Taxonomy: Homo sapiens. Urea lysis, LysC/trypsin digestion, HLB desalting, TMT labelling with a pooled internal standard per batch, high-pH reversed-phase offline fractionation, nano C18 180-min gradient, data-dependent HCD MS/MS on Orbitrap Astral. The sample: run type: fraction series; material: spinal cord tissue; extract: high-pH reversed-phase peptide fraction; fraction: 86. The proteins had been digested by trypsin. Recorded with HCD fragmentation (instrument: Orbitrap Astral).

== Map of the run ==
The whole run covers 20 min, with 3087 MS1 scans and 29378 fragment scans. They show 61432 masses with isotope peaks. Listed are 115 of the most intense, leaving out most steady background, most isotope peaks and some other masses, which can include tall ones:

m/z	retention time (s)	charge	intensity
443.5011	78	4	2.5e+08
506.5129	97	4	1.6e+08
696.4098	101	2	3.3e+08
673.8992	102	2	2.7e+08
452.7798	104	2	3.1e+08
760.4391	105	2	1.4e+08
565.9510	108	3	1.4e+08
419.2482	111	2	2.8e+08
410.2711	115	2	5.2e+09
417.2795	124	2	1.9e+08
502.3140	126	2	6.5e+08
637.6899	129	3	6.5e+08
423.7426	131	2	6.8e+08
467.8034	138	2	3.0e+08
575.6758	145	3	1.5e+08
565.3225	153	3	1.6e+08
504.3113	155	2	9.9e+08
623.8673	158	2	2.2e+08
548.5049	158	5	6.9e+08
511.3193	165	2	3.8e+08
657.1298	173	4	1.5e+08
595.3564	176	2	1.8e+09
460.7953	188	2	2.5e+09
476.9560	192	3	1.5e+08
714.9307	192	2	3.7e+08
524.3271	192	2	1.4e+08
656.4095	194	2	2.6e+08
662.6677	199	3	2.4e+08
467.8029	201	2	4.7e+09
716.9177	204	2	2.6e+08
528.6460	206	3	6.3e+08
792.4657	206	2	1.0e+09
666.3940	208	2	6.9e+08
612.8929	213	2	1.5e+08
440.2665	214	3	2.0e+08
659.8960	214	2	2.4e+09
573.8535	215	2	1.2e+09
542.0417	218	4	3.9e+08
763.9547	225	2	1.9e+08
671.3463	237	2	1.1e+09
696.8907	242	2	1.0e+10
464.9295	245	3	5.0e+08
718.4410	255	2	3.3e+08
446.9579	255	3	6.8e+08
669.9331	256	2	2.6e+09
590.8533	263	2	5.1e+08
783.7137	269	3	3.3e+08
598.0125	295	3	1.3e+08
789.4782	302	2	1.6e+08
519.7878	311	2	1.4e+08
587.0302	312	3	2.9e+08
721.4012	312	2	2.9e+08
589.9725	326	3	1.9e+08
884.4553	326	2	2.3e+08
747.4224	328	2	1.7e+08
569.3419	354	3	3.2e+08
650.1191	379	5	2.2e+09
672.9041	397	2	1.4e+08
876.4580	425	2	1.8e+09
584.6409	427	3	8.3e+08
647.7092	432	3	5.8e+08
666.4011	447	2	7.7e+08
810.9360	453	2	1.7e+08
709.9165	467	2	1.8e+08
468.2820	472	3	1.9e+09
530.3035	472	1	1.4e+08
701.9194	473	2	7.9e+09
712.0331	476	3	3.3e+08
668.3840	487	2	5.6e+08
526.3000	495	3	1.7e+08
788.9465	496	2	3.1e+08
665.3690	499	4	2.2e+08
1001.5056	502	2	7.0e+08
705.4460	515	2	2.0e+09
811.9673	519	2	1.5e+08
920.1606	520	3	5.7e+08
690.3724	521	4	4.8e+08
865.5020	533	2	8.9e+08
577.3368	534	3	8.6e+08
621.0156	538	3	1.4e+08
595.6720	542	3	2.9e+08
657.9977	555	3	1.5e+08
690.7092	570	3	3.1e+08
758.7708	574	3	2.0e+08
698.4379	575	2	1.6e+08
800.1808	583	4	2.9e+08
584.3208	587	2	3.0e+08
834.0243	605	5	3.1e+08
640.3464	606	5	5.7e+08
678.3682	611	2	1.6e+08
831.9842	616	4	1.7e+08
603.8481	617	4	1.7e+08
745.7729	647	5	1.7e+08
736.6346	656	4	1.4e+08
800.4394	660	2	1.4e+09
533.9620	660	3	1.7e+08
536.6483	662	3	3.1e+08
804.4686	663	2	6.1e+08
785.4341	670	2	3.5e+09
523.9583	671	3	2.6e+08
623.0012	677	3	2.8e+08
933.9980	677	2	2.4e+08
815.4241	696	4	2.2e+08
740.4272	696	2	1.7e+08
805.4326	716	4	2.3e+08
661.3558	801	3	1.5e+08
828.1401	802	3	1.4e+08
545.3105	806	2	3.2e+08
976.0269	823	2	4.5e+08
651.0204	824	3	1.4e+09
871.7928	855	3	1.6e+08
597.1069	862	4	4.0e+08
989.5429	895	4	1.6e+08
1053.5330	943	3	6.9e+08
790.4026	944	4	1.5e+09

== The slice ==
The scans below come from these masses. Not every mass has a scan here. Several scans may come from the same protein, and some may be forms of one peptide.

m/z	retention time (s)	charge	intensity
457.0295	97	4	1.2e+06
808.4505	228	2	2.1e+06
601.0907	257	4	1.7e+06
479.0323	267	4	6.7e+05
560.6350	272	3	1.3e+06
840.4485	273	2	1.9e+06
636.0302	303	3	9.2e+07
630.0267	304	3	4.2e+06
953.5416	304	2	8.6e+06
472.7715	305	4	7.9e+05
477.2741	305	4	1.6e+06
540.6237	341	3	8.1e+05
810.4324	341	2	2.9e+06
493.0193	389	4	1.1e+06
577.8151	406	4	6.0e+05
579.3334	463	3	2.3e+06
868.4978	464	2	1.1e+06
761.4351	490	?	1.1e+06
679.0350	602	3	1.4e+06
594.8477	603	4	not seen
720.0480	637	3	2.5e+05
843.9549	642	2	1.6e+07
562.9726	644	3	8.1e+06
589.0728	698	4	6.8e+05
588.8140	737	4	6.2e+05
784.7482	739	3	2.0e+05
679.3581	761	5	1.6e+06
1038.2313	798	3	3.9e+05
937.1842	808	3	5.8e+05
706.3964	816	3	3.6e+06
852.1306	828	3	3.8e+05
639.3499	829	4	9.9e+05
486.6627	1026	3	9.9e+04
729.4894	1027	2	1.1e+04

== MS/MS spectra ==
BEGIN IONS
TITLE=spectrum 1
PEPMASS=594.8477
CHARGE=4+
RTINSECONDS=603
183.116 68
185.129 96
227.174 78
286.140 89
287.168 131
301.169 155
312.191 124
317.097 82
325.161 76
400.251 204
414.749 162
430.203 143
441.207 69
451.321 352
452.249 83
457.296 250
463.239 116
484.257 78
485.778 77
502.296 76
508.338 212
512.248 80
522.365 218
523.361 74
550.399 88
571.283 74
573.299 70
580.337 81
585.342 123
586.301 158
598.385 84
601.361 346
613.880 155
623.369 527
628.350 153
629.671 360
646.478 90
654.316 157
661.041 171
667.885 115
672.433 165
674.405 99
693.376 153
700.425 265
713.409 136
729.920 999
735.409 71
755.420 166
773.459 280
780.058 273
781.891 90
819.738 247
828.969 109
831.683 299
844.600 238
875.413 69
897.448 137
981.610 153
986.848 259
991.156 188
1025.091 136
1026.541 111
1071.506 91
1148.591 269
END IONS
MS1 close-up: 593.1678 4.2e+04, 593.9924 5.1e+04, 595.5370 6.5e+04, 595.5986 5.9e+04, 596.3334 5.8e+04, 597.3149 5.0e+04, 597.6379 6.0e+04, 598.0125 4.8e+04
Best candidate: [TMTpro]-GAPAVVISQ[Deamidated]GRVALEDGK[TMTpro]
Certainty: 0.40
Competing matches: something unlisted 0.60
Annotated peaks: y1 (451.321) | y2 (508.338) | y3 (623.369) | y3^2 (312.191) | b4 (601.361) | b5 (700.425) | b8-H2O (981.610) | a5 (672.433)

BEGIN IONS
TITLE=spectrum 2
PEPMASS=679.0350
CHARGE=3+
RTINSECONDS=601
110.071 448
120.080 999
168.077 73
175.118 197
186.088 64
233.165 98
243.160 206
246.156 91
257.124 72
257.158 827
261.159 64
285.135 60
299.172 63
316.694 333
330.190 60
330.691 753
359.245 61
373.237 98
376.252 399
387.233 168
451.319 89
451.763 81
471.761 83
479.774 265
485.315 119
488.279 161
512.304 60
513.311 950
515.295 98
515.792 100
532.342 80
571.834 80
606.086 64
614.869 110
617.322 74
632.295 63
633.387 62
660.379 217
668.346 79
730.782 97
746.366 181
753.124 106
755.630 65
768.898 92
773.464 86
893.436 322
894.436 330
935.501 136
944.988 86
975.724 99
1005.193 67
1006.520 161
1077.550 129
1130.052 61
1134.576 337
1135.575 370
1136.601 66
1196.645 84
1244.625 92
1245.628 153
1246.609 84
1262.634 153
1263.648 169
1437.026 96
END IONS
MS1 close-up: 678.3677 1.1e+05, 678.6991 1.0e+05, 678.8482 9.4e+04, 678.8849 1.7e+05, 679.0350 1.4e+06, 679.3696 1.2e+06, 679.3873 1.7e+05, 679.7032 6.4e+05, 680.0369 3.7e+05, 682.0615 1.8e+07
Best candidate: [TMTpro]-AHFLQGALFEEELAR
Certainty: 0.99
Competing matches: none found
Annotated peaks: y1 (175.118) | y2 (246.156) | y3 (359.245) | y4 (488.279) | y5 (617.322) | y6 (746.366) | y7 (893.436) | y8 (1006.520) | y9 (1077.550) | y10 (1134.576) | y11 (1262.634) | b1 (376.252) | b2 (513.311) | b2^2 (257.158) | b3 (660.379) | b3^2 (330.691) | b4 (773.464) | b4^2 (387.233) | b6^2 (479.774) | b7^2 (515.295) | b8^2 (571.834) | y11-H2O (1244.625) | y11-NH3 (1245.628) | a2 (485.315) | QG internal (186.088) | FL-CO internal (233.165) | QGA internal (257.124) | FL internal (261.159) | HF internal (285.135) | LQG internal (299.172) | H immonium (110.071) | F immonium (120.080) | b7^2 13C (515.792) | y7 13C (894.436) | y10 13C (1135.575) | y11 13C (1263.648)

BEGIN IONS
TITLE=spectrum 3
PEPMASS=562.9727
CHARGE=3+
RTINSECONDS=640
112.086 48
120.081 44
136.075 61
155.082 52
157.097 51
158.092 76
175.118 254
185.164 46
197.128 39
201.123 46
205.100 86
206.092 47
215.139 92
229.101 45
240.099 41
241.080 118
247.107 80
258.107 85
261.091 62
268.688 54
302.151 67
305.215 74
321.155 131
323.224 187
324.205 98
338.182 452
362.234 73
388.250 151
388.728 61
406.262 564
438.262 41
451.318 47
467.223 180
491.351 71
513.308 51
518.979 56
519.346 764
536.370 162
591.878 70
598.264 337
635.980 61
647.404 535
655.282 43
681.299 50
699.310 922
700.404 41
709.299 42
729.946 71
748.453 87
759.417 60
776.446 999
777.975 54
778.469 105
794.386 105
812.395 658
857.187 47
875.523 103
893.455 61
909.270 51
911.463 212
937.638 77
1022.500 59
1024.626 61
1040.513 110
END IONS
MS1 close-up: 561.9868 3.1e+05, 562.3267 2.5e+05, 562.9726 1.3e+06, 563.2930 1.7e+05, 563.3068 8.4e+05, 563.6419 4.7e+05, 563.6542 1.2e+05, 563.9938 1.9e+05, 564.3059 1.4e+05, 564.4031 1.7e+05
Best candidate: [TMTpro]-TLQEVLTMEYR
Certainty: 0.99
Competing matches: none found
Annotated peaks: y1 (175.118) | y2 (338.182) | y3 (467.223) | y4 (598.264) | y5 (699.310) | y6 (812.395) | y7 (911.463) | y8 (1040.513) | b1 (406.262) | b2 (519.346) | b3 (647.404) | b4 (776.446) | b5 (875.523) | y1-NH3 (158.092) | y2-NH3 (321.155) | y5-H2O (681.299) | y6-H2O (794.386) | y7-H2O (893.455) | y8-H2O (1022.500) | b4-NH3 (759.417) | a2 (491.351) | a4 (748.453) | LT-H2O internal (197.128) | LT internal (215.139) | QE-H2O internal (240.099) | QE internal (258.107) | ME internal (261.091) | R-NH3 immonium (112.086) | Y immonium (136.075) | tag ion (305.215)

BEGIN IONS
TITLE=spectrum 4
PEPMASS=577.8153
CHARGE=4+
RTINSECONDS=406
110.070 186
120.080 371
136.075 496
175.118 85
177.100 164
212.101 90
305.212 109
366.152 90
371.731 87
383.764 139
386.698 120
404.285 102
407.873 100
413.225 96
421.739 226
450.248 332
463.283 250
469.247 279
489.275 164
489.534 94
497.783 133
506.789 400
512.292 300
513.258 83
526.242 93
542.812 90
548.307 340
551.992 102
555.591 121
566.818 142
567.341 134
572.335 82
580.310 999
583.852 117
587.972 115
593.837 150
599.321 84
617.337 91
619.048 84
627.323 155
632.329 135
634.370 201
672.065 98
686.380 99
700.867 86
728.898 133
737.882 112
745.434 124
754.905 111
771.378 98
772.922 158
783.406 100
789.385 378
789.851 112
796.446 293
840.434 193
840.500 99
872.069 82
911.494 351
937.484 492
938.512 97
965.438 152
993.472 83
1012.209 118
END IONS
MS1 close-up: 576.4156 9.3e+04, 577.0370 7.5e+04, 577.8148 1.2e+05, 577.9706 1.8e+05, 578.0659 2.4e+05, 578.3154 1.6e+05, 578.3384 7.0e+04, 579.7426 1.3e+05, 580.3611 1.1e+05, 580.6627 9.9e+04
Best candidate: [TMTpro]-TIDAHGLM[Oxidation]VLPGGVDVHTR
Certainty: 0.99
Competing matches: none found
Annotated peaks: y1 (175.118) | y3 (413.225) | y4 (512.292) | y5 (627.323) | y7 (783.406) | y8 (840.434) | y9 (937.484) | y9^2 (469.247) | b3 (634.370) | b5^2 (421.739) | b6^2 (450.248) | b7^2 (506.789) | b8^2 (580.310) | b10^2 (686.380) | y11-NH3^2 (566.818) | b7-H2O^2 (497.783) | PGG internal (212.101) | H immonium (110.070) | tag ion (305.212)
Probable co-eluting peptide: [TMTpro]-SAIYGFGDQSNLR (3+, m/z 577.97): b2 (463.283) | y4 (489.275) | y5 (617.337) | y7 (789.385) | b5 (796.446) | y9 (993.472)

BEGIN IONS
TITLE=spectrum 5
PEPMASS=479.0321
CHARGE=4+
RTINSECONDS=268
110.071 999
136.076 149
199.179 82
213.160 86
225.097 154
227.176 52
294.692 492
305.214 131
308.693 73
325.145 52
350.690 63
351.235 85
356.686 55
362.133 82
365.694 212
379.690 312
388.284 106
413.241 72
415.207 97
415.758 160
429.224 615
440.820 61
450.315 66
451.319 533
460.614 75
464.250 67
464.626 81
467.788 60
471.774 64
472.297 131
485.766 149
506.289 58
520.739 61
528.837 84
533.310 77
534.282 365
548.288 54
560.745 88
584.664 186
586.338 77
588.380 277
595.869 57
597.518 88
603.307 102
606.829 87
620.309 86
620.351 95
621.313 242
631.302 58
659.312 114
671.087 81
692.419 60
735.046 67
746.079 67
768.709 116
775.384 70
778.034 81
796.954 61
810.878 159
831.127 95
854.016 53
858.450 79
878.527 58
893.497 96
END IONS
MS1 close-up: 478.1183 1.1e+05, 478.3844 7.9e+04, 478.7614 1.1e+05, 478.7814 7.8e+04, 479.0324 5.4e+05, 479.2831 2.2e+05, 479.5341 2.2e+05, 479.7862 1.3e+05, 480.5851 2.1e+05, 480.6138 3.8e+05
Best candidate: [TMTpro]-NDSHVLIELHK[TMTpro]
Certainty: 0.99
Competing matches: none found
Annotated peaks: y1 (451.319) | y2 (588.380) | y2^2 (294.692) | y3^2 (351.235) | y4^2 (415.758) | y5^2 (472.297) | y6^2 (528.837) | y9^3 (460.614) | b2 (534.282) | b3 (621.313) | b4^2 (379.690) | b5^2 (429.224) | b6^2 (485.766) | b8^2 (606.829) | b3-H2O (603.307) | a2 (506.289) | LI-CO internal (199.179) | VL internal (213.160) | SH internal (225.097) | LI internal (227.176) | H immonium (110.071) | tag ion (305.214)

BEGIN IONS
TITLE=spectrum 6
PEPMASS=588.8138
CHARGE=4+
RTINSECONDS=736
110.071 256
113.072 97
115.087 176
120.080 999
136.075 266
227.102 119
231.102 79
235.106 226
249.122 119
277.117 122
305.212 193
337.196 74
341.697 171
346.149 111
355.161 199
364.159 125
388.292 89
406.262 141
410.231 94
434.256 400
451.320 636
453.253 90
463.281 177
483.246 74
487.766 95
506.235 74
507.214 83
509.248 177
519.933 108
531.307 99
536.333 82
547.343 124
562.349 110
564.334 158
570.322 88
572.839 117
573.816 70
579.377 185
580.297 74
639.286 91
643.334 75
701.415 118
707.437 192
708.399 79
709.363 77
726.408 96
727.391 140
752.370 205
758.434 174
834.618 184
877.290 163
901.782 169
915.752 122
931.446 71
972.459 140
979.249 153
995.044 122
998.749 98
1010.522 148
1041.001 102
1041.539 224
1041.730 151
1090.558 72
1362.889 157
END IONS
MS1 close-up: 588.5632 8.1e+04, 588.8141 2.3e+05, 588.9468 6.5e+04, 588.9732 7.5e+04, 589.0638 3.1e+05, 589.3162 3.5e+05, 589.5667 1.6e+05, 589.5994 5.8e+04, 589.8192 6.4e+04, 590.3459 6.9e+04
Best candidate: [TMTpro]-EPGLGFSFEFTEQQK[TMTpro]
Certainty: 0.99
Competing matches: none found
Annotated peaks: y1 (451.320) | y2 (579.377) | y3 (707.437) | b1 (434.256) | b2 (531.307) | b4 (701.415) | b5 (758.434) | y2-NH3 (562.349) | y4-NH3^2 (410.231) | b3-H2O (570.322) | a1 (406.262) | F immonium (120.080) | tag ion (305.212)

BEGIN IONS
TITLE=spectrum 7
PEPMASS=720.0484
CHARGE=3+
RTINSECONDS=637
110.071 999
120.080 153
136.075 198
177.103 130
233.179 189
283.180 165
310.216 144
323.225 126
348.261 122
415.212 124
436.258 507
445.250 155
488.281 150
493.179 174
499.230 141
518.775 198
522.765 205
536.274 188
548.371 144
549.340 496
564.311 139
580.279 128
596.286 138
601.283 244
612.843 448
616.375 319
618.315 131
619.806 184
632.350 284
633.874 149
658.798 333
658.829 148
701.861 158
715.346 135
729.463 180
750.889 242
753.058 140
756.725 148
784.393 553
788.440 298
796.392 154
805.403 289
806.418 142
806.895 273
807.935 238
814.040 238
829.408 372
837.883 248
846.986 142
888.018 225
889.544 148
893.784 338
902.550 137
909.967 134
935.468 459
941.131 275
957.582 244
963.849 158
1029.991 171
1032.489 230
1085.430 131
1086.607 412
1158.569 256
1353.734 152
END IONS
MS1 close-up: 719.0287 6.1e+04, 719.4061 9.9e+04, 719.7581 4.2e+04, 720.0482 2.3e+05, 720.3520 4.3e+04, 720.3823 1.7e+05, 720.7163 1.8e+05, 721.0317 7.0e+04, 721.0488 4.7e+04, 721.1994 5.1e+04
Best candidate: [TMTpro]-MIPC[Carbamidomethyl]EHEDLLNITLR
Certainty: 0.99
Competing matches: none found
Annotated peaks: y5 (616.375) | y6 (729.463) | y8 (957.582) | y9 (1086.607) | y13^2 (805.403) | b1 (436.258) | b2 (549.340) | b4 (806.418) | b5 (935.468) | b7^2 (601.283) | b8^2 (658.798) | b9^2 (715.346) | y13-H2O^2 (796.392) | H immonium (110.071)

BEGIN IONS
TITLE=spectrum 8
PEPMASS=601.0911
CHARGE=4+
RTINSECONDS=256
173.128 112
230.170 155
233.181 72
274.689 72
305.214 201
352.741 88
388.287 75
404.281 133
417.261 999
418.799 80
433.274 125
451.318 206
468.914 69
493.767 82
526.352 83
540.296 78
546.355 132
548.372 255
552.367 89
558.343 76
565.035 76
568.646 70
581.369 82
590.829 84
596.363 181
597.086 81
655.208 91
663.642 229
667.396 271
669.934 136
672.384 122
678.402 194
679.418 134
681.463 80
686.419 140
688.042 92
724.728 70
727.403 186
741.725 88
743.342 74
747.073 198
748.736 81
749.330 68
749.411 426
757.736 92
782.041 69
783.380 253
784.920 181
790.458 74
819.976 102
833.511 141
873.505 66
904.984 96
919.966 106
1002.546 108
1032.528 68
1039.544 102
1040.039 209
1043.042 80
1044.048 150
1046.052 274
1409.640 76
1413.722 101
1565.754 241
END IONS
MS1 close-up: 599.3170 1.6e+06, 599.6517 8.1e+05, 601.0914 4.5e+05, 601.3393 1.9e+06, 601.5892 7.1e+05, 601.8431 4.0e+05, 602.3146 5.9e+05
Best candidate: [TMTpro]-VK[TMTpro]PEEMMDERPK[TMTpro]
Certainty: 0.99
Competing matches: none found
Annotated peaks: y1 (451.318) | y2 (548.372) | y2^2 (274.689) | y3^2 (352.741) | y4 (833.511) | y4^2 (417.261) | y6^2 (540.296) | y10 (1565.754) | y10^2 (783.380) | b1 (404.281) | b2^2 (418.799) | b5^2 (596.363) | b7^2 (727.403) | b8^2 (784.920) | tag ion (305.214)

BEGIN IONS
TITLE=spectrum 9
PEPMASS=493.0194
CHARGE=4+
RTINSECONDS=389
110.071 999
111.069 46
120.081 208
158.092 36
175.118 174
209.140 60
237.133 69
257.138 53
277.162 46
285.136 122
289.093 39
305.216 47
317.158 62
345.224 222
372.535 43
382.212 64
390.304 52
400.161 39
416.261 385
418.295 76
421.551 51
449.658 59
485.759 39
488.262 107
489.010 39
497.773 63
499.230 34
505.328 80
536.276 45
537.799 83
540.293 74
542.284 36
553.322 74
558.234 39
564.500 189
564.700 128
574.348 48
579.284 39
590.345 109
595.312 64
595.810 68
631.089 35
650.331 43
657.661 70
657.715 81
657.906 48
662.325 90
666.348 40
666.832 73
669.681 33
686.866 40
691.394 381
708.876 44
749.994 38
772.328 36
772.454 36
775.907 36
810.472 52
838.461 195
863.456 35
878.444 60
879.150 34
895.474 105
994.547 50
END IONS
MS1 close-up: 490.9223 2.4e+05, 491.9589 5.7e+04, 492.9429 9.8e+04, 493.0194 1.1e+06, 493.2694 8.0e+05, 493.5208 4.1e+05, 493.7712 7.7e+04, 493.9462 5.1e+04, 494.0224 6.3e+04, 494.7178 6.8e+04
Best candidate: [TMTpro]-ISADFHVDLNHAAVR
Certainty: 0.99
Competing matches: none found
Annotated peaks: y1 (175.118) | y3 (345.224) | y4 (416.261) | y5 (553.322) | y5^2 (277.162) | y8 (895.474) | y9 (994.547) | y9^2 (497.773) | b1 (418.295) | b2 (505.328) | b4 (691.394) | b5 (838.461) | b6^2 (488.262) | b7^2 (537.799) | b8^2 (595.312) | b10^2 (708.876) | b12^3 (542.284) | y1-NH3 (158.092) | y6-NH3 (650.331) | y7-NH3^2 (382.212) | y8-NH3 (878.444) | a1 (390.304) | a5 (810.472) | HV-CO internal (209.140) | HV internal (237.133) | FH-CO internal (257.138) | FH internal (285.136) | DFH internal (400.161) | DFHV internal (499.230) | H immonium (110.071) | F immonium (120.081) | tag ion (305.216) | b8^2 13C (595.810)

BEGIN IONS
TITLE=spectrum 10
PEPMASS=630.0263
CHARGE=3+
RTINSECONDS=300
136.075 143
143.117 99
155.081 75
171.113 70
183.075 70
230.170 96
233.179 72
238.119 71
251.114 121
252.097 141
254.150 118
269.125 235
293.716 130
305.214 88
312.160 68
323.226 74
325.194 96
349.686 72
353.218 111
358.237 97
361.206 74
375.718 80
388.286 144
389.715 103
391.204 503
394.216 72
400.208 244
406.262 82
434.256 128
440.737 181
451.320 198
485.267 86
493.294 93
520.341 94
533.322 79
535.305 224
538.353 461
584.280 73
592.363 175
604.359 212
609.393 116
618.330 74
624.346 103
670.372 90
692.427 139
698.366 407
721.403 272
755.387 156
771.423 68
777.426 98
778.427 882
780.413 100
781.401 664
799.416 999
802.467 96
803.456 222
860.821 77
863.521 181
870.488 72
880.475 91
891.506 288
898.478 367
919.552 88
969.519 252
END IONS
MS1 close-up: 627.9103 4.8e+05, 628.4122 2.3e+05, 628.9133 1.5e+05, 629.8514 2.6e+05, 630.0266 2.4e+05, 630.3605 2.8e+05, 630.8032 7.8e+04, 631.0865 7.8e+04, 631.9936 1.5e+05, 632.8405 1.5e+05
Best candidate: [TMTpro]-TEYTVAVQT[Dehydrated]ASK[TMTpro]
Certainty: 0.90
Competing matches: none found
Annotated peaks: y1 (451.320) | y2 (538.353) | y3 (609.393) | y4 (692.427) | y6 (919.552) | b1 (406.262) | b2 (535.305) | b3 (698.366) | b4 (799.416) | b5 (898.478) | b6 (969.519) | y2-H2O (520.341) | y3-NH3 (592.363) | y5-H2O (802.467) | y5-NH3 (803.456) | b4-H2O (781.401) | b5-H2O (880.475) | a3 (670.372) | a4 (771.423) | a5 (870.488) | precursor-NH3^3 (624.346) | VA-CO internal (143.117) | T[Dehydrated]A internal (155.081) | VA internal (171.113) | Y immonium (136.075) | tag ion (305.214)

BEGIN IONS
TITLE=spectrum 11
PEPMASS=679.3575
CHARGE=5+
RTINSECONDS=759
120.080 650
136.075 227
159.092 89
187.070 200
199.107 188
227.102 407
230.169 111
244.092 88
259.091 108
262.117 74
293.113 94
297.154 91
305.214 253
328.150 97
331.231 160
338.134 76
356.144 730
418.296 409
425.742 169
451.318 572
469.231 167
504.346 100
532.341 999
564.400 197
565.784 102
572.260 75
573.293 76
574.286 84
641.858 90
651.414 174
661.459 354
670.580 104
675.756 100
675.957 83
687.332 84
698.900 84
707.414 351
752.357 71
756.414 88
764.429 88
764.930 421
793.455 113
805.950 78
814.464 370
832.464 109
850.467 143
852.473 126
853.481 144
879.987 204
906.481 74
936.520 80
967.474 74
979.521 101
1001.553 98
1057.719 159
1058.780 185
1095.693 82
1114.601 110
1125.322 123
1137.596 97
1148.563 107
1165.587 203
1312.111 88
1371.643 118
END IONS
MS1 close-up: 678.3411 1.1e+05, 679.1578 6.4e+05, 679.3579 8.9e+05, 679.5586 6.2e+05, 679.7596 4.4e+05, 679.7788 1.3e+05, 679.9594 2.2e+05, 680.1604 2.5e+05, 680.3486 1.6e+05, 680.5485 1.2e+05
Best candidate: [TMTpro]-LNFNGEGEPEELMVDNWRPAQPLK[TMTpro] with an M+1 precursor
Certainty: 0.99
Competing matches: none found
Annotated peaks: y1 (451.318) | y2 (564.400) | y3 (661.459) | y3^2 (331.231) | y9^2 (707.414) | y10^2 (764.930) | y11^2 (814.464) | y12^2 (879.987) | y13^2 (936.520) | b1 (418.296) | b2 (532.341) | b4 (793.455) | b5 (850.467) | b6 (979.521) | b8 (1165.587) | y9-NH3^2 (698.900) | y10-NH3^2 (756.414) | y11-NH3^2 (805.950) | b5-H2O (832.464) | b8-NH3 (1148.563) | a2 (504.346) | a3 (651.414) | precursor-NH3^5 (675.756) | GE internal (187.070) | EP-CO internal (199.107) | EP internal (227.102) | GEG internal (244.092) | EE internal (259.091) | NF internal (262.117) | PAQ internal (297.154) | EPE-H2O internal (338.134) | EPE internal (356.144) | PEEL internal (469.231) | DNWR internal (572.260) | F immonium (120.080) | W immonium (159.092) | tag ion (305.214) | precursor-NH3^5 13C (675.957)

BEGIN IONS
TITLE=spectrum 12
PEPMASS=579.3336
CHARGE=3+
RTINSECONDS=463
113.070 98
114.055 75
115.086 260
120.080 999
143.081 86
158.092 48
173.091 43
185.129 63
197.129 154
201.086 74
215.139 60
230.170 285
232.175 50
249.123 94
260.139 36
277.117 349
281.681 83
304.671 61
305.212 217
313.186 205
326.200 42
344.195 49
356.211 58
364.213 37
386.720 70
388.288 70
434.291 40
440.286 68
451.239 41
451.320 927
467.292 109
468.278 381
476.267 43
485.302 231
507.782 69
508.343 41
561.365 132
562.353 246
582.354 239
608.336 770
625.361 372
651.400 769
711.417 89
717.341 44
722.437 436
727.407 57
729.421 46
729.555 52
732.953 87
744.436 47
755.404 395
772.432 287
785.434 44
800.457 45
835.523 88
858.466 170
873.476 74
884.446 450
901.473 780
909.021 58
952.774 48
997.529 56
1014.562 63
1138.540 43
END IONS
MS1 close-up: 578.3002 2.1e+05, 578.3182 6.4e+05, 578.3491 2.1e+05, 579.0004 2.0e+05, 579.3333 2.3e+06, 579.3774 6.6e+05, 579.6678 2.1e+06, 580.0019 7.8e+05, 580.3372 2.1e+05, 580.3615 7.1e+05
Best candidate: [TMTpro]-YR[Deamidated]FEIAAEK[TMTpro]
Certainty: 0.90
Competing matches: none found
Annotated peaks: y1 (451.320) | y3 (651.400) | y3^2 (326.200) | y4 (722.437) | y5 (835.523) | b1 (468.278) | b2 (625.361) | b2^2 (313.186) | b3 (772.432) | b3^2 (386.720) | b4 (901.473) | b4^2 (451.239) | b5 (1014.562) | b5^2 (507.782) | y1-NH3 (434.291) | y2-H2O (562.353) | y2-H2O^2 (281.681) | b2-NH3 (608.336) | b2-NH3^2 (304.671) | b3-NH3 (755.404) | b4-NH3 (884.446) | b5-NH3 (997.529) | a1 (440.286) | a3 (744.436) | a4 (873.476) | AA-CO internal (115.086) | AA internal (143.081) | AE-CO internal (173.091) | IA internal (185.129) | AE internal (201.086) | FE-CO internal (249.123) | FE internal (277.117) | F immonium (120.080) | tag ion (305.212)

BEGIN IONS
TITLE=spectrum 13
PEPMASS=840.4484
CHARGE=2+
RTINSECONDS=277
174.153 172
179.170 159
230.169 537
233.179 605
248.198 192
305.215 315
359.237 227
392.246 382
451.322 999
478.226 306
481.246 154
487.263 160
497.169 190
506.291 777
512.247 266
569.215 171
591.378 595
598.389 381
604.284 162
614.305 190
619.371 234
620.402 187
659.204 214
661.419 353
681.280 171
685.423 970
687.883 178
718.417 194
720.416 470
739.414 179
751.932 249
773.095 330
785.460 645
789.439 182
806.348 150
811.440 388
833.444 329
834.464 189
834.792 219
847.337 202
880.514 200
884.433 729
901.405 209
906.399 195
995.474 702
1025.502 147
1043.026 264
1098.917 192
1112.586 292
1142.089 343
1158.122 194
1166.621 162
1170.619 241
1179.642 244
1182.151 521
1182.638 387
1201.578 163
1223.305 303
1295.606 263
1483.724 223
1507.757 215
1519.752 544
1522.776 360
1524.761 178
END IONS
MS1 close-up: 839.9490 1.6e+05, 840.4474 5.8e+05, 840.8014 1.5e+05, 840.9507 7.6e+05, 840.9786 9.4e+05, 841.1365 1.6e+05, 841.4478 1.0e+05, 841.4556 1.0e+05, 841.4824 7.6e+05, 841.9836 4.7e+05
Best candidate: [TMTpro]-SNITC[Carbamidomethyl]DSFK[TMTpro]
Certainty: 0.99
Competing matches: none found
Annotated peaks: y1 (451.322) | y2 (598.389) | y3 (685.423) | b1 (392.246) | b2 (506.291) | b3 (619.371) | b4 (720.416) | b6 (995.474) | a3 (591.378) | tag ion (305.215)

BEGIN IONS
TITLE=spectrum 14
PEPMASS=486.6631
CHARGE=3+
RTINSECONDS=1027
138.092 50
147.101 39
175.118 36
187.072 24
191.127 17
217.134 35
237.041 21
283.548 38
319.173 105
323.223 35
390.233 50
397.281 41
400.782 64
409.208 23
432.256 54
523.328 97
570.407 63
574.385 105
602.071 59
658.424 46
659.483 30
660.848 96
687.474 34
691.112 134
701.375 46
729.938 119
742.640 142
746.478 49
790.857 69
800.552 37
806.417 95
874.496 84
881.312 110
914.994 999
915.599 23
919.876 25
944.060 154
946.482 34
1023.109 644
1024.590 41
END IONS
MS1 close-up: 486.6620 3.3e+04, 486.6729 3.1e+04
Best candidate: [TMTpro]-VLGLLLLLGSR
Certainty: 0.90
Competing matches: none found
Annotated peaks: y1 (175.118) | y3 (319.173) | y4 (432.256) | y6 (658.424) | b3 (574.385) | b4 (687.474) | b5 (800.552)

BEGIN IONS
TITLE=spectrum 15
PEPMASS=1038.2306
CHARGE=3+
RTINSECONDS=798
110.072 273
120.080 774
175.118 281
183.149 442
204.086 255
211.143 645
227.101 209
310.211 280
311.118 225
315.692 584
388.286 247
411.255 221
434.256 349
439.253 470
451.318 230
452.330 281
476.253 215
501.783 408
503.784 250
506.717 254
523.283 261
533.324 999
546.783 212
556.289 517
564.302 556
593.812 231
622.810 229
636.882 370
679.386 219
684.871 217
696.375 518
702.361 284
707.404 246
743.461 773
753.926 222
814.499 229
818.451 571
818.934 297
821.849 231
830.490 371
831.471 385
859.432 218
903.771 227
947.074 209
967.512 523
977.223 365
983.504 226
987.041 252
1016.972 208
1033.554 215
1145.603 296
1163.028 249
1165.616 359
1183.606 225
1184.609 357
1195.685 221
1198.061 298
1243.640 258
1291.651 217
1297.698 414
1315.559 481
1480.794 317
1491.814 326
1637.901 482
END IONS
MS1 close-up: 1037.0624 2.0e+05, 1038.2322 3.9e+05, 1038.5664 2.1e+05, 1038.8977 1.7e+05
Best candidate: unidentified

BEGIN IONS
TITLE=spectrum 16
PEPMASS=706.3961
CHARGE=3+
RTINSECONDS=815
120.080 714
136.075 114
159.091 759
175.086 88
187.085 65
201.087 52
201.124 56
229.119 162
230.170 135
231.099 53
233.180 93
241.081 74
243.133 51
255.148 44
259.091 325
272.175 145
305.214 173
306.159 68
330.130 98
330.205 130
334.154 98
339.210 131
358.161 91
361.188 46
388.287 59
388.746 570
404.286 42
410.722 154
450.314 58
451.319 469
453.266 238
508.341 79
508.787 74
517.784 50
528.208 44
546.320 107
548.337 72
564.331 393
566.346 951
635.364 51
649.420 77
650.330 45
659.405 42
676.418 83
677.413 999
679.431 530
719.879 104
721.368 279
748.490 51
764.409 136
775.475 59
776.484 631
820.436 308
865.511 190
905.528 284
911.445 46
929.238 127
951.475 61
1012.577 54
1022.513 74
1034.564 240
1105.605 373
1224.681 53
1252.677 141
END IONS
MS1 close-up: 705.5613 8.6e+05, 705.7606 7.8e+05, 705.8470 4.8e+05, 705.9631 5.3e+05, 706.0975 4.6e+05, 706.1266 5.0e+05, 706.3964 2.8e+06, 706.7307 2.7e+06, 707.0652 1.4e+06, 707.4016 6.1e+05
Best candidate: [TMTpro]-TGTLVEEAFWIDK[TMTpro]
Certainty: 0.99
Competing matches: none found
Annotated peaks: y1 (451.319) | y2 (566.346) | y3 (679.431) | y4 (865.511) | y5 (1012.577) | b3 (564.331) | b4 (677.413) | b5 (776.484) | b6 (905.528) | b7 (1034.564) | b8 (1105.605) | b9 (1252.677) | y2-H2O (548.337) | b3-H2O (546.320) | b4-H2O (659.405) | a4 (649.420) | a5 (748.490) | a9 (1224.681) | EA internal (201.087) | VE-CO internal (201.124) | VE internal (229.119) | EE-CO internal (231.099) | EE-H2O internal (241.081) | EE internal (259.091) | FW-CO internal (306.159) | EEA internal (330.130) | FW internal (334.154) | VEE internal (358.161) | F immonium (120.080) | W immonium (159.091) | tag ion (305.214)

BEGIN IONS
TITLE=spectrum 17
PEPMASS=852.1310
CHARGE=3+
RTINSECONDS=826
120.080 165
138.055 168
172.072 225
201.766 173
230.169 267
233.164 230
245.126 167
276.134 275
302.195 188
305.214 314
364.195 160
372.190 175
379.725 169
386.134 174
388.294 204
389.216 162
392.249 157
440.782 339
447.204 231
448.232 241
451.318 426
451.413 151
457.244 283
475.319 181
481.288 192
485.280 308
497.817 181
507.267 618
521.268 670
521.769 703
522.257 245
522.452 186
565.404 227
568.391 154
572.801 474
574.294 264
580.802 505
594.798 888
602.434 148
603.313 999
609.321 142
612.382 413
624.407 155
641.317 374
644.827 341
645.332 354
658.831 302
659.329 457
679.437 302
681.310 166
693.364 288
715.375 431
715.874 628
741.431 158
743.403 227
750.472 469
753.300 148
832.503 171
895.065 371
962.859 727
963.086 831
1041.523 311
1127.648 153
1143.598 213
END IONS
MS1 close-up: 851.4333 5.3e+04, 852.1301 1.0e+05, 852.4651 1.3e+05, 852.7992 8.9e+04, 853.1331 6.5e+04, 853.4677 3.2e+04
Best candidate: [TMTpro]-IGHENGEFQIFLDALDK[TMTpro]
Certainty: 0.99
Competing matches: none found
Annotated peaks: y1 (451.318) | y3 (679.437) | y4 (750.472) | b2 (475.319) | b3 (612.382) | b4 (741.431) | b7 (1041.523) | b7^2 (521.268) | b8^2 (594.798) | b9^2 (658.831) | b10^2 (715.375) | y6-NH3^2 (481.288) | b6-NH3^2 (448.232) | FQI internal (389.216) | F immonium (120.080) | tag ion (305.214) | b7^2 13C (521.769) | b9^2 13C (659.329) | b10^2 13C (715.874)

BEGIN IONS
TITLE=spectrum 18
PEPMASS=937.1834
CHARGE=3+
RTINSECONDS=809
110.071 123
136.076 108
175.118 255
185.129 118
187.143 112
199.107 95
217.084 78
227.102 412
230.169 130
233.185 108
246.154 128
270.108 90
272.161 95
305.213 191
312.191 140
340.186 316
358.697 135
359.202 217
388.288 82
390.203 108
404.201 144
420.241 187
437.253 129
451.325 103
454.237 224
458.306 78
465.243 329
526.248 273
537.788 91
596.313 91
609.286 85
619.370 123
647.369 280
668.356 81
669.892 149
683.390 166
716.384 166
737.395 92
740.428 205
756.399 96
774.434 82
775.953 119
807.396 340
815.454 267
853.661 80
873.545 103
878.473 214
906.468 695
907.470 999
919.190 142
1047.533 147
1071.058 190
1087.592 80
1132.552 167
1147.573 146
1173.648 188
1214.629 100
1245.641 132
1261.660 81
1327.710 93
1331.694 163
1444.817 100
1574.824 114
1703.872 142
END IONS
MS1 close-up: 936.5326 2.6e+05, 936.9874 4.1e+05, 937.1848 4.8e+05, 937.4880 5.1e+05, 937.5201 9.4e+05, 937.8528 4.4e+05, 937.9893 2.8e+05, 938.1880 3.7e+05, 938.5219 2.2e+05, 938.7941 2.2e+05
Best candidate: [TMTpro]-C[Carbamidomethyl]PIK[TMTpro]EEIALTSGEWEVLAR
Certainty: 0.90
Competing matches: none found
Annotated peaks: y1 (175.118) | y2 (246.154) | y4 (458.306) | y10 (1147.573) | y12 (1331.694) | b1 (465.243) | b6^2 (683.390) | y6-NH3 (756.399) | a1 (437.253) | tag ion (305.213)

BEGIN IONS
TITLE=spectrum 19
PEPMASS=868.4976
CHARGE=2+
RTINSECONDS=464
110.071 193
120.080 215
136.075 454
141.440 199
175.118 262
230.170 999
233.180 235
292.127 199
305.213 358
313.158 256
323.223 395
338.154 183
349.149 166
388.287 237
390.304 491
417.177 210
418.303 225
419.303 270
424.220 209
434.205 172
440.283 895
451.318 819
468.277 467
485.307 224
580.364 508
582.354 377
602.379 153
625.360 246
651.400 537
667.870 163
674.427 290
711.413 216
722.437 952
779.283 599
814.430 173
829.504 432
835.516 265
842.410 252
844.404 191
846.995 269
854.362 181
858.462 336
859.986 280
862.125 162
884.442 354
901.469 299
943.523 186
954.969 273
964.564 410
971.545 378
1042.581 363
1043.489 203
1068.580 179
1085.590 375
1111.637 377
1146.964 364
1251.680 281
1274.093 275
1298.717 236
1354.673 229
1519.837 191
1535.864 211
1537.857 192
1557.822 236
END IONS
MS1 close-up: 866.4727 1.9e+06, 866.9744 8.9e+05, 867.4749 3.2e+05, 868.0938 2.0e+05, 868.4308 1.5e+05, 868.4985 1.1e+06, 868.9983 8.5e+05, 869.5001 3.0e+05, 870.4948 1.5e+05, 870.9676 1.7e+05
Same neutral mass as scan 12, at another charge and at about the same time. Recurring here: scan 12's b1, b2, b4, y1, y3, y4 and y5.
Best candidate: [TMTpro]-YR[Deamidated]FEIAAEK[TMTpro]
Certainty: 0.90
Competing matches: none found
Annotated peaks: y1 (451.318) | y2 (580.364) | y3 (651.400) | y4 (722.437) | y5 (835.516) | y6 (964.564) | y7 (1111.637) | b1 (468.277) | b2 (625.360) | b4 (901.469) | b6 (1085.590) | y8-NH3 (1251.680) | b4-NH3 (884.442) | b6-NH3 (1068.580) | a1 (440.283) | precursor-NH3^2 (859.986) | R[Deamidated]FE internal (434.205) | F immonium (120.080) | Y immonium (136.075) | tag ion (305.213)

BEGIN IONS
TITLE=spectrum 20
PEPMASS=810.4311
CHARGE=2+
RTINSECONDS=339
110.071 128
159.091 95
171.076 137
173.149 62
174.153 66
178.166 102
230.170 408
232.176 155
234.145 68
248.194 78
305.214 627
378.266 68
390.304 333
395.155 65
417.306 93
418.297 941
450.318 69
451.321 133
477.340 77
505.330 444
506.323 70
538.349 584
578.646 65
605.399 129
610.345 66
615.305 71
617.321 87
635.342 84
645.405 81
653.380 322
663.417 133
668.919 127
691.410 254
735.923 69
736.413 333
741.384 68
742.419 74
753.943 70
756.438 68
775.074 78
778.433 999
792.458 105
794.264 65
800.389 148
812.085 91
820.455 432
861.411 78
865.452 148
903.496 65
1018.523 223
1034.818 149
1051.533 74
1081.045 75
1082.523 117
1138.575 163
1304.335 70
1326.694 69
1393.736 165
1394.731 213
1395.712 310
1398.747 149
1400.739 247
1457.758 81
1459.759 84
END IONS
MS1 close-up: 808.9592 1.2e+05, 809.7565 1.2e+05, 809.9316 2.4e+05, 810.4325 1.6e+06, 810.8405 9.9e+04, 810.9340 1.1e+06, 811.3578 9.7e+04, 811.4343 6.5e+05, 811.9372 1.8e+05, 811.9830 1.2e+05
Best candidate: [TMTpro]-ISWEM[Oxidation]DSK[TMTpro]
Certainty: 0.99
Competing matches: none found
Annotated peaks: y1 (451.321) | y2 (538.349) | y3 (653.380) | b1 (418.297) | b2 (505.330) | b3 (691.410) | b4 (820.455) | b6 (1082.523) | y4-CH4SO (736.413) | y6-CH4SO (1051.533) | y7-CH4SO (1138.575) | b5-CH4SO (903.496) | b6-CH4SO (1018.523) | a1 (390.304) | a2 (477.340) | a3 (663.417) | a4 (792.458) | precursor-CH4SO^2 (778.433) | W immonium (159.091) | tag ion (305.214)

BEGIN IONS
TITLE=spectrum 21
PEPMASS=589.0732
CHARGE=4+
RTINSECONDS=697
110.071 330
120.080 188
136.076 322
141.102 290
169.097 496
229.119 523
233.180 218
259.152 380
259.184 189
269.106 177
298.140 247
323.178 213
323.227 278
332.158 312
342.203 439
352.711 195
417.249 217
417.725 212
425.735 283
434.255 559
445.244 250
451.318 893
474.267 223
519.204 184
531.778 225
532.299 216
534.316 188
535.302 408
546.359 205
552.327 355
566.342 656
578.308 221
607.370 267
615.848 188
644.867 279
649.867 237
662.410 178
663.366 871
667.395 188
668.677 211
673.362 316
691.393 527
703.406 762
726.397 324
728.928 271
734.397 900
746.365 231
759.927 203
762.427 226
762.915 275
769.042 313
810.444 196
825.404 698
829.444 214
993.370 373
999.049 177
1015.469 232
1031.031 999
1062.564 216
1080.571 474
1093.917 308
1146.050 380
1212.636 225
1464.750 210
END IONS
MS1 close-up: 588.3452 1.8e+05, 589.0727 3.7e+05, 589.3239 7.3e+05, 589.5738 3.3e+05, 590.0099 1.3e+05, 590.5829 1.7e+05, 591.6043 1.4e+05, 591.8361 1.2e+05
Best candidate: [TMTpro]-ETQAPAYLIDLMHDK[TMTpro]
Certainty: 0.99
Competing matches: none found
Annotated peaks: y1 (451.318) | y2 (566.342) | y3 (703.406) | y4^2 (417.725) | y5^2 (474.267) | y6 (1062.564) | y6^2 (531.778) | y8^2 (644.867) | y9^2 (726.397) | y11^2 (810.444) | b1 (434.255) | b2 (535.302) | b3 (663.366) | b4 (734.397) | PAY internal (332.158) | LID internal (342.203) | PAYL internal (445.244) | H immonium (110.071) | Y immonium (136.076)

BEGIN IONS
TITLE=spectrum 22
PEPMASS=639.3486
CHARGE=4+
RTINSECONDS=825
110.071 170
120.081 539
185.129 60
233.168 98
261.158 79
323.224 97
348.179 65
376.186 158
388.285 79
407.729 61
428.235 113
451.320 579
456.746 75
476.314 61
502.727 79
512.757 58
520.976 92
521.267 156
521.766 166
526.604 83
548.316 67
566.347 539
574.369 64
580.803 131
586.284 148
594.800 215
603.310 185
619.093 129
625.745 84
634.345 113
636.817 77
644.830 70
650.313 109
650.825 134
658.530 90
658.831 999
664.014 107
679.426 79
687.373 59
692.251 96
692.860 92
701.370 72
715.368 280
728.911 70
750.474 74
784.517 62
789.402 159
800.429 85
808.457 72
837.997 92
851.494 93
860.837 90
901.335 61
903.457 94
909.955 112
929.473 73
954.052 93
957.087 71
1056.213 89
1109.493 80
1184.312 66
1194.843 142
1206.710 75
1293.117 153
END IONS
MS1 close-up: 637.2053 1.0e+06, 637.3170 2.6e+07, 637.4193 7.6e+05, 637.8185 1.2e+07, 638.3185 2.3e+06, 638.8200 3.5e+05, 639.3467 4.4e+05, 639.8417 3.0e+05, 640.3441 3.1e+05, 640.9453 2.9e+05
Same neutral mass as scan 17, in a different charge state and at about the same time. The peaks in common include that scan's b7^2, b8^2, b9^2, b10^2, y1, y3 and y4.
Best candidate: [TMTpro]-IGHENGEFQIFLDALDK[TMTpro]
Certainty: 0.99
Competing matches: none found
Annotated peaks: y1 (451.320) | y2 (566.347) | y3 (679.426) | y4 (750.474) | b5^2 (428.235) | b6^2 (456.746) | b7^2 (521.267) | b8^2 (594.800) | b9^2 (658.831) | b10^2 (715.368) | b7-NH3^2 (512.757) | b8-NH3^2 (586.284) | b9-NH3^2 (650.313) | b14-H2O^2 (929.473) | AL internal (185.129) | IF internal (261.158) | FLD internal (376.186) | H immonium (110.071) | F immonium (120.081) | b7^2 13C (521.766)

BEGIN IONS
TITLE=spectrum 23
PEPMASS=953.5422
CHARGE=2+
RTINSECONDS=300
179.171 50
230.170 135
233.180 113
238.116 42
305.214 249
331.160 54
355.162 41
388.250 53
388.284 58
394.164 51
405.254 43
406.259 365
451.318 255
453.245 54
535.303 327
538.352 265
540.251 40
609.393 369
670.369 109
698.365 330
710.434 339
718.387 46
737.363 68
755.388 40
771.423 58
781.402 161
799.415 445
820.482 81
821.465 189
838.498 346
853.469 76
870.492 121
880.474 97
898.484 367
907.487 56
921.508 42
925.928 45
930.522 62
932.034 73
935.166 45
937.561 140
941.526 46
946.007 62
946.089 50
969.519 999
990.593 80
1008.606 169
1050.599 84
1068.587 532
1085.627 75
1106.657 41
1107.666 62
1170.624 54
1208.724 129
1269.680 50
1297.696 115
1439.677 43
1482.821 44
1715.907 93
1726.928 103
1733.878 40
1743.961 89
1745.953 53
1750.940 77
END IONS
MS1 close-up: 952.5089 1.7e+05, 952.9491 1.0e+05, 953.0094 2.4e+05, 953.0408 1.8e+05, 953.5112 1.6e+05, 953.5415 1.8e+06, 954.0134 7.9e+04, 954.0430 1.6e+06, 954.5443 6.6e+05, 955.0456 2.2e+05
Relative to scan 10, this peptide measures about 18.01 Da heavier. The peaks in common include scan 10's b2, b3, b4, b5, b6, y1, y2 and y3. Moved by the same mass: scan 10's y4 to 710.434, y6 to 937.561.
Best candidate: [TMTpro]-TEYTVAVQTASK[TMTpro]
Certainty: 0.99
Competing matches: none found
Annotated peaks: y1 (451.318) | y2 (538.352) | y3 (609.393) | y4 (710.434) | y5 (838.498) | y6 (937.561) | y7 (1008.606) | y8 (1107.666) | y9 (1208.724) | b1 (406.259) | b2 (535.303) | b3 (698.365) | b4 (799.415) | b5 (898.484) | b6 (969.519) | b7 (1068.587) | b9 (1297.696) | y5-H2O (820.482) | y5-NH3 (821.465) | y7-H2O (990.593) | y11-H2O (1482.821) | b4-H2O (781.402) | b5-H2O (880.474) | a3 (670.369) | a4 (771.423) | a5 (870.492) | a6 (941.526) | tag ion (305.214)

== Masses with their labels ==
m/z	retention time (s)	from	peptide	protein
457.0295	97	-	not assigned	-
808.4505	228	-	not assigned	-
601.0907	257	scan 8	[TMTpro]-VK[TMTpro]PEEMMDERPK[TMTpro]	ACIN1
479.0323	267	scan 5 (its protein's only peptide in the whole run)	[TMTpro]-NDSHVLIELHK[TMTpro]	TRIP10 (rests on one peptide)
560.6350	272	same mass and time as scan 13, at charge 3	[TMTpro]-SNITC[Carbamidomethyl]DSFK[TMTpro]	PHYHIPL
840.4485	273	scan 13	[TMTpro]-SNITC[Carbamidomethyl]DSFK[TMTpro]	PHYHIPL
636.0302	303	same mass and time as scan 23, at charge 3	[TMTpro]-TEYTVAVQTASK[TMTpro]	PHYHIPL
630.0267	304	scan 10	[TMTpro]-TEYTVAVQT[Dehydrated]ASK[TMTpro]	PHYHIPL
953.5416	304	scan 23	[TMTpro]-TEYTVAVQTASK[TMTpro]	PHYHIPL
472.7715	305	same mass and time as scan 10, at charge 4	[TMTpro]-TEYTVAVQT[Dehydrated]ASK[TMTpro]	PHYHIPL
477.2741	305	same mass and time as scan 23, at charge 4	[TMTpro]-TEYTVAVQTASK[TMTpro]	PHYHIPL
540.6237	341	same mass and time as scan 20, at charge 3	[TMTpro]-ISWEM[Oxidation]DSK[TMTpro]	PHYHIPL
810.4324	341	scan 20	[TMTpro]-ISWEM[Oxidation]DSK[TMTpro]	PHYHIPL
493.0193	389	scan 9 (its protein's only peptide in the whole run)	[TMTpro]-ISADFHVDLNHAAVR	DOCK10 (rests on one peptide)
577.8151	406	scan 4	[TMTpro]-TIDAHGLM[Oxidation]VLPGGVDVHTR	DPYSL4
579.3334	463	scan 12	[TMTpro]-YR[Deamidated]FEIAAEK[TMTpro]	PHYHIPL
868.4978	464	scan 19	[TMTpro]-YR[Deamidated]FEIAAEK[TMTpro]	PHYHIPL
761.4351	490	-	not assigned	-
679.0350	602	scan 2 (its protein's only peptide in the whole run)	[TMTpro]-AHFLQGALFEEELAR	STAB1 (rests on one peptide)
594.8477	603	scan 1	[TMTpro]-GAPAVVISQ[Deamidated]GRVALEDGK[TMTpro] (only a guess)	DPYSL4, if the peptide is right
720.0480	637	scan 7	[TMTpro]-MIPC[Carbamidomethyl]EHEDLLNITLR	KIFAP3
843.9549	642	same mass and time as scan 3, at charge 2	[TMTpro]-TLQEVLTMEYR	HIBCH
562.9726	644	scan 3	[TMTpro]-TLQEVLTMEYR	HIBCH
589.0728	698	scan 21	[TMTpro]-ETQAPAYLIDLMHDK[TMTpro]	KIFAP3
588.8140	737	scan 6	[TMTpro]-EPGLGFSFEFTEQQK[TMTpro]	ACADM
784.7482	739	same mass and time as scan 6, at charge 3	[TMTpro]-EPGLGFSFEFTEQQK[TMTpro]	ACADM
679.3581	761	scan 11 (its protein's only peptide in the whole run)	[TMTpro]-LNFNGEGEPEELMVDNWRPAQPLK[TMTpro] with an M+1 precursor	CA2 (rests on one peptide)
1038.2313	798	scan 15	not assigned	-
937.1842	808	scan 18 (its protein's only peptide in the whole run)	[TMTpro]-C[Carbamidomethyl]PIK[TMTpro]EEIALTSGEWEVLAR	DPP9 (rests on one peptide)
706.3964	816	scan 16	[TMTpro]-TGTLVEEAFWIDK[TMTpro]	ACIN1
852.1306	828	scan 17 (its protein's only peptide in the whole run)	[TMTpro]-IGHENGEFQIFLDALDK[TMTpro]	CA3 (rests on one peptide)
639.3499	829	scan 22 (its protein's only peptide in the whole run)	[TMTpro]-IGHENGEFQIFLDALDK[TMTpro]	CA3 (rests on one peptide)
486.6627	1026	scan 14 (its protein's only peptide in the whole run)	[TMTpro]-VLGLLLLLGSR	SHROOM1 (rests on one peptide)
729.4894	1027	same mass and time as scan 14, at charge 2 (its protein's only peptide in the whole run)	[TMTpro]-VLGLLLLLGSR	SHROOM1 (rests on one peptide)

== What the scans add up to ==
- Scans 7 and 21: 2 peptides of Kinesin-associated protein 3 (KIFAP3, Q92845). These scans cover residues 352-366 and 631-645 of its 792 residues.
- Scans 8 and 16: 2 peptides of Apoptotic chromatin condensation inducer in the nucleus (ACIN1, Q9UKV3). These scans cover residues 314-325 and 1035-1047 of its 1341 residues.
- Scans 10, 12, 13, 19, 20 and 23: 4 peptides of Phytanoyl-CoA hydroxylase-interacting protein-like (PHYHIPL, Q96FC7). These scans cover residues 59-75, 128-139 and 250-258 of its 376 residues.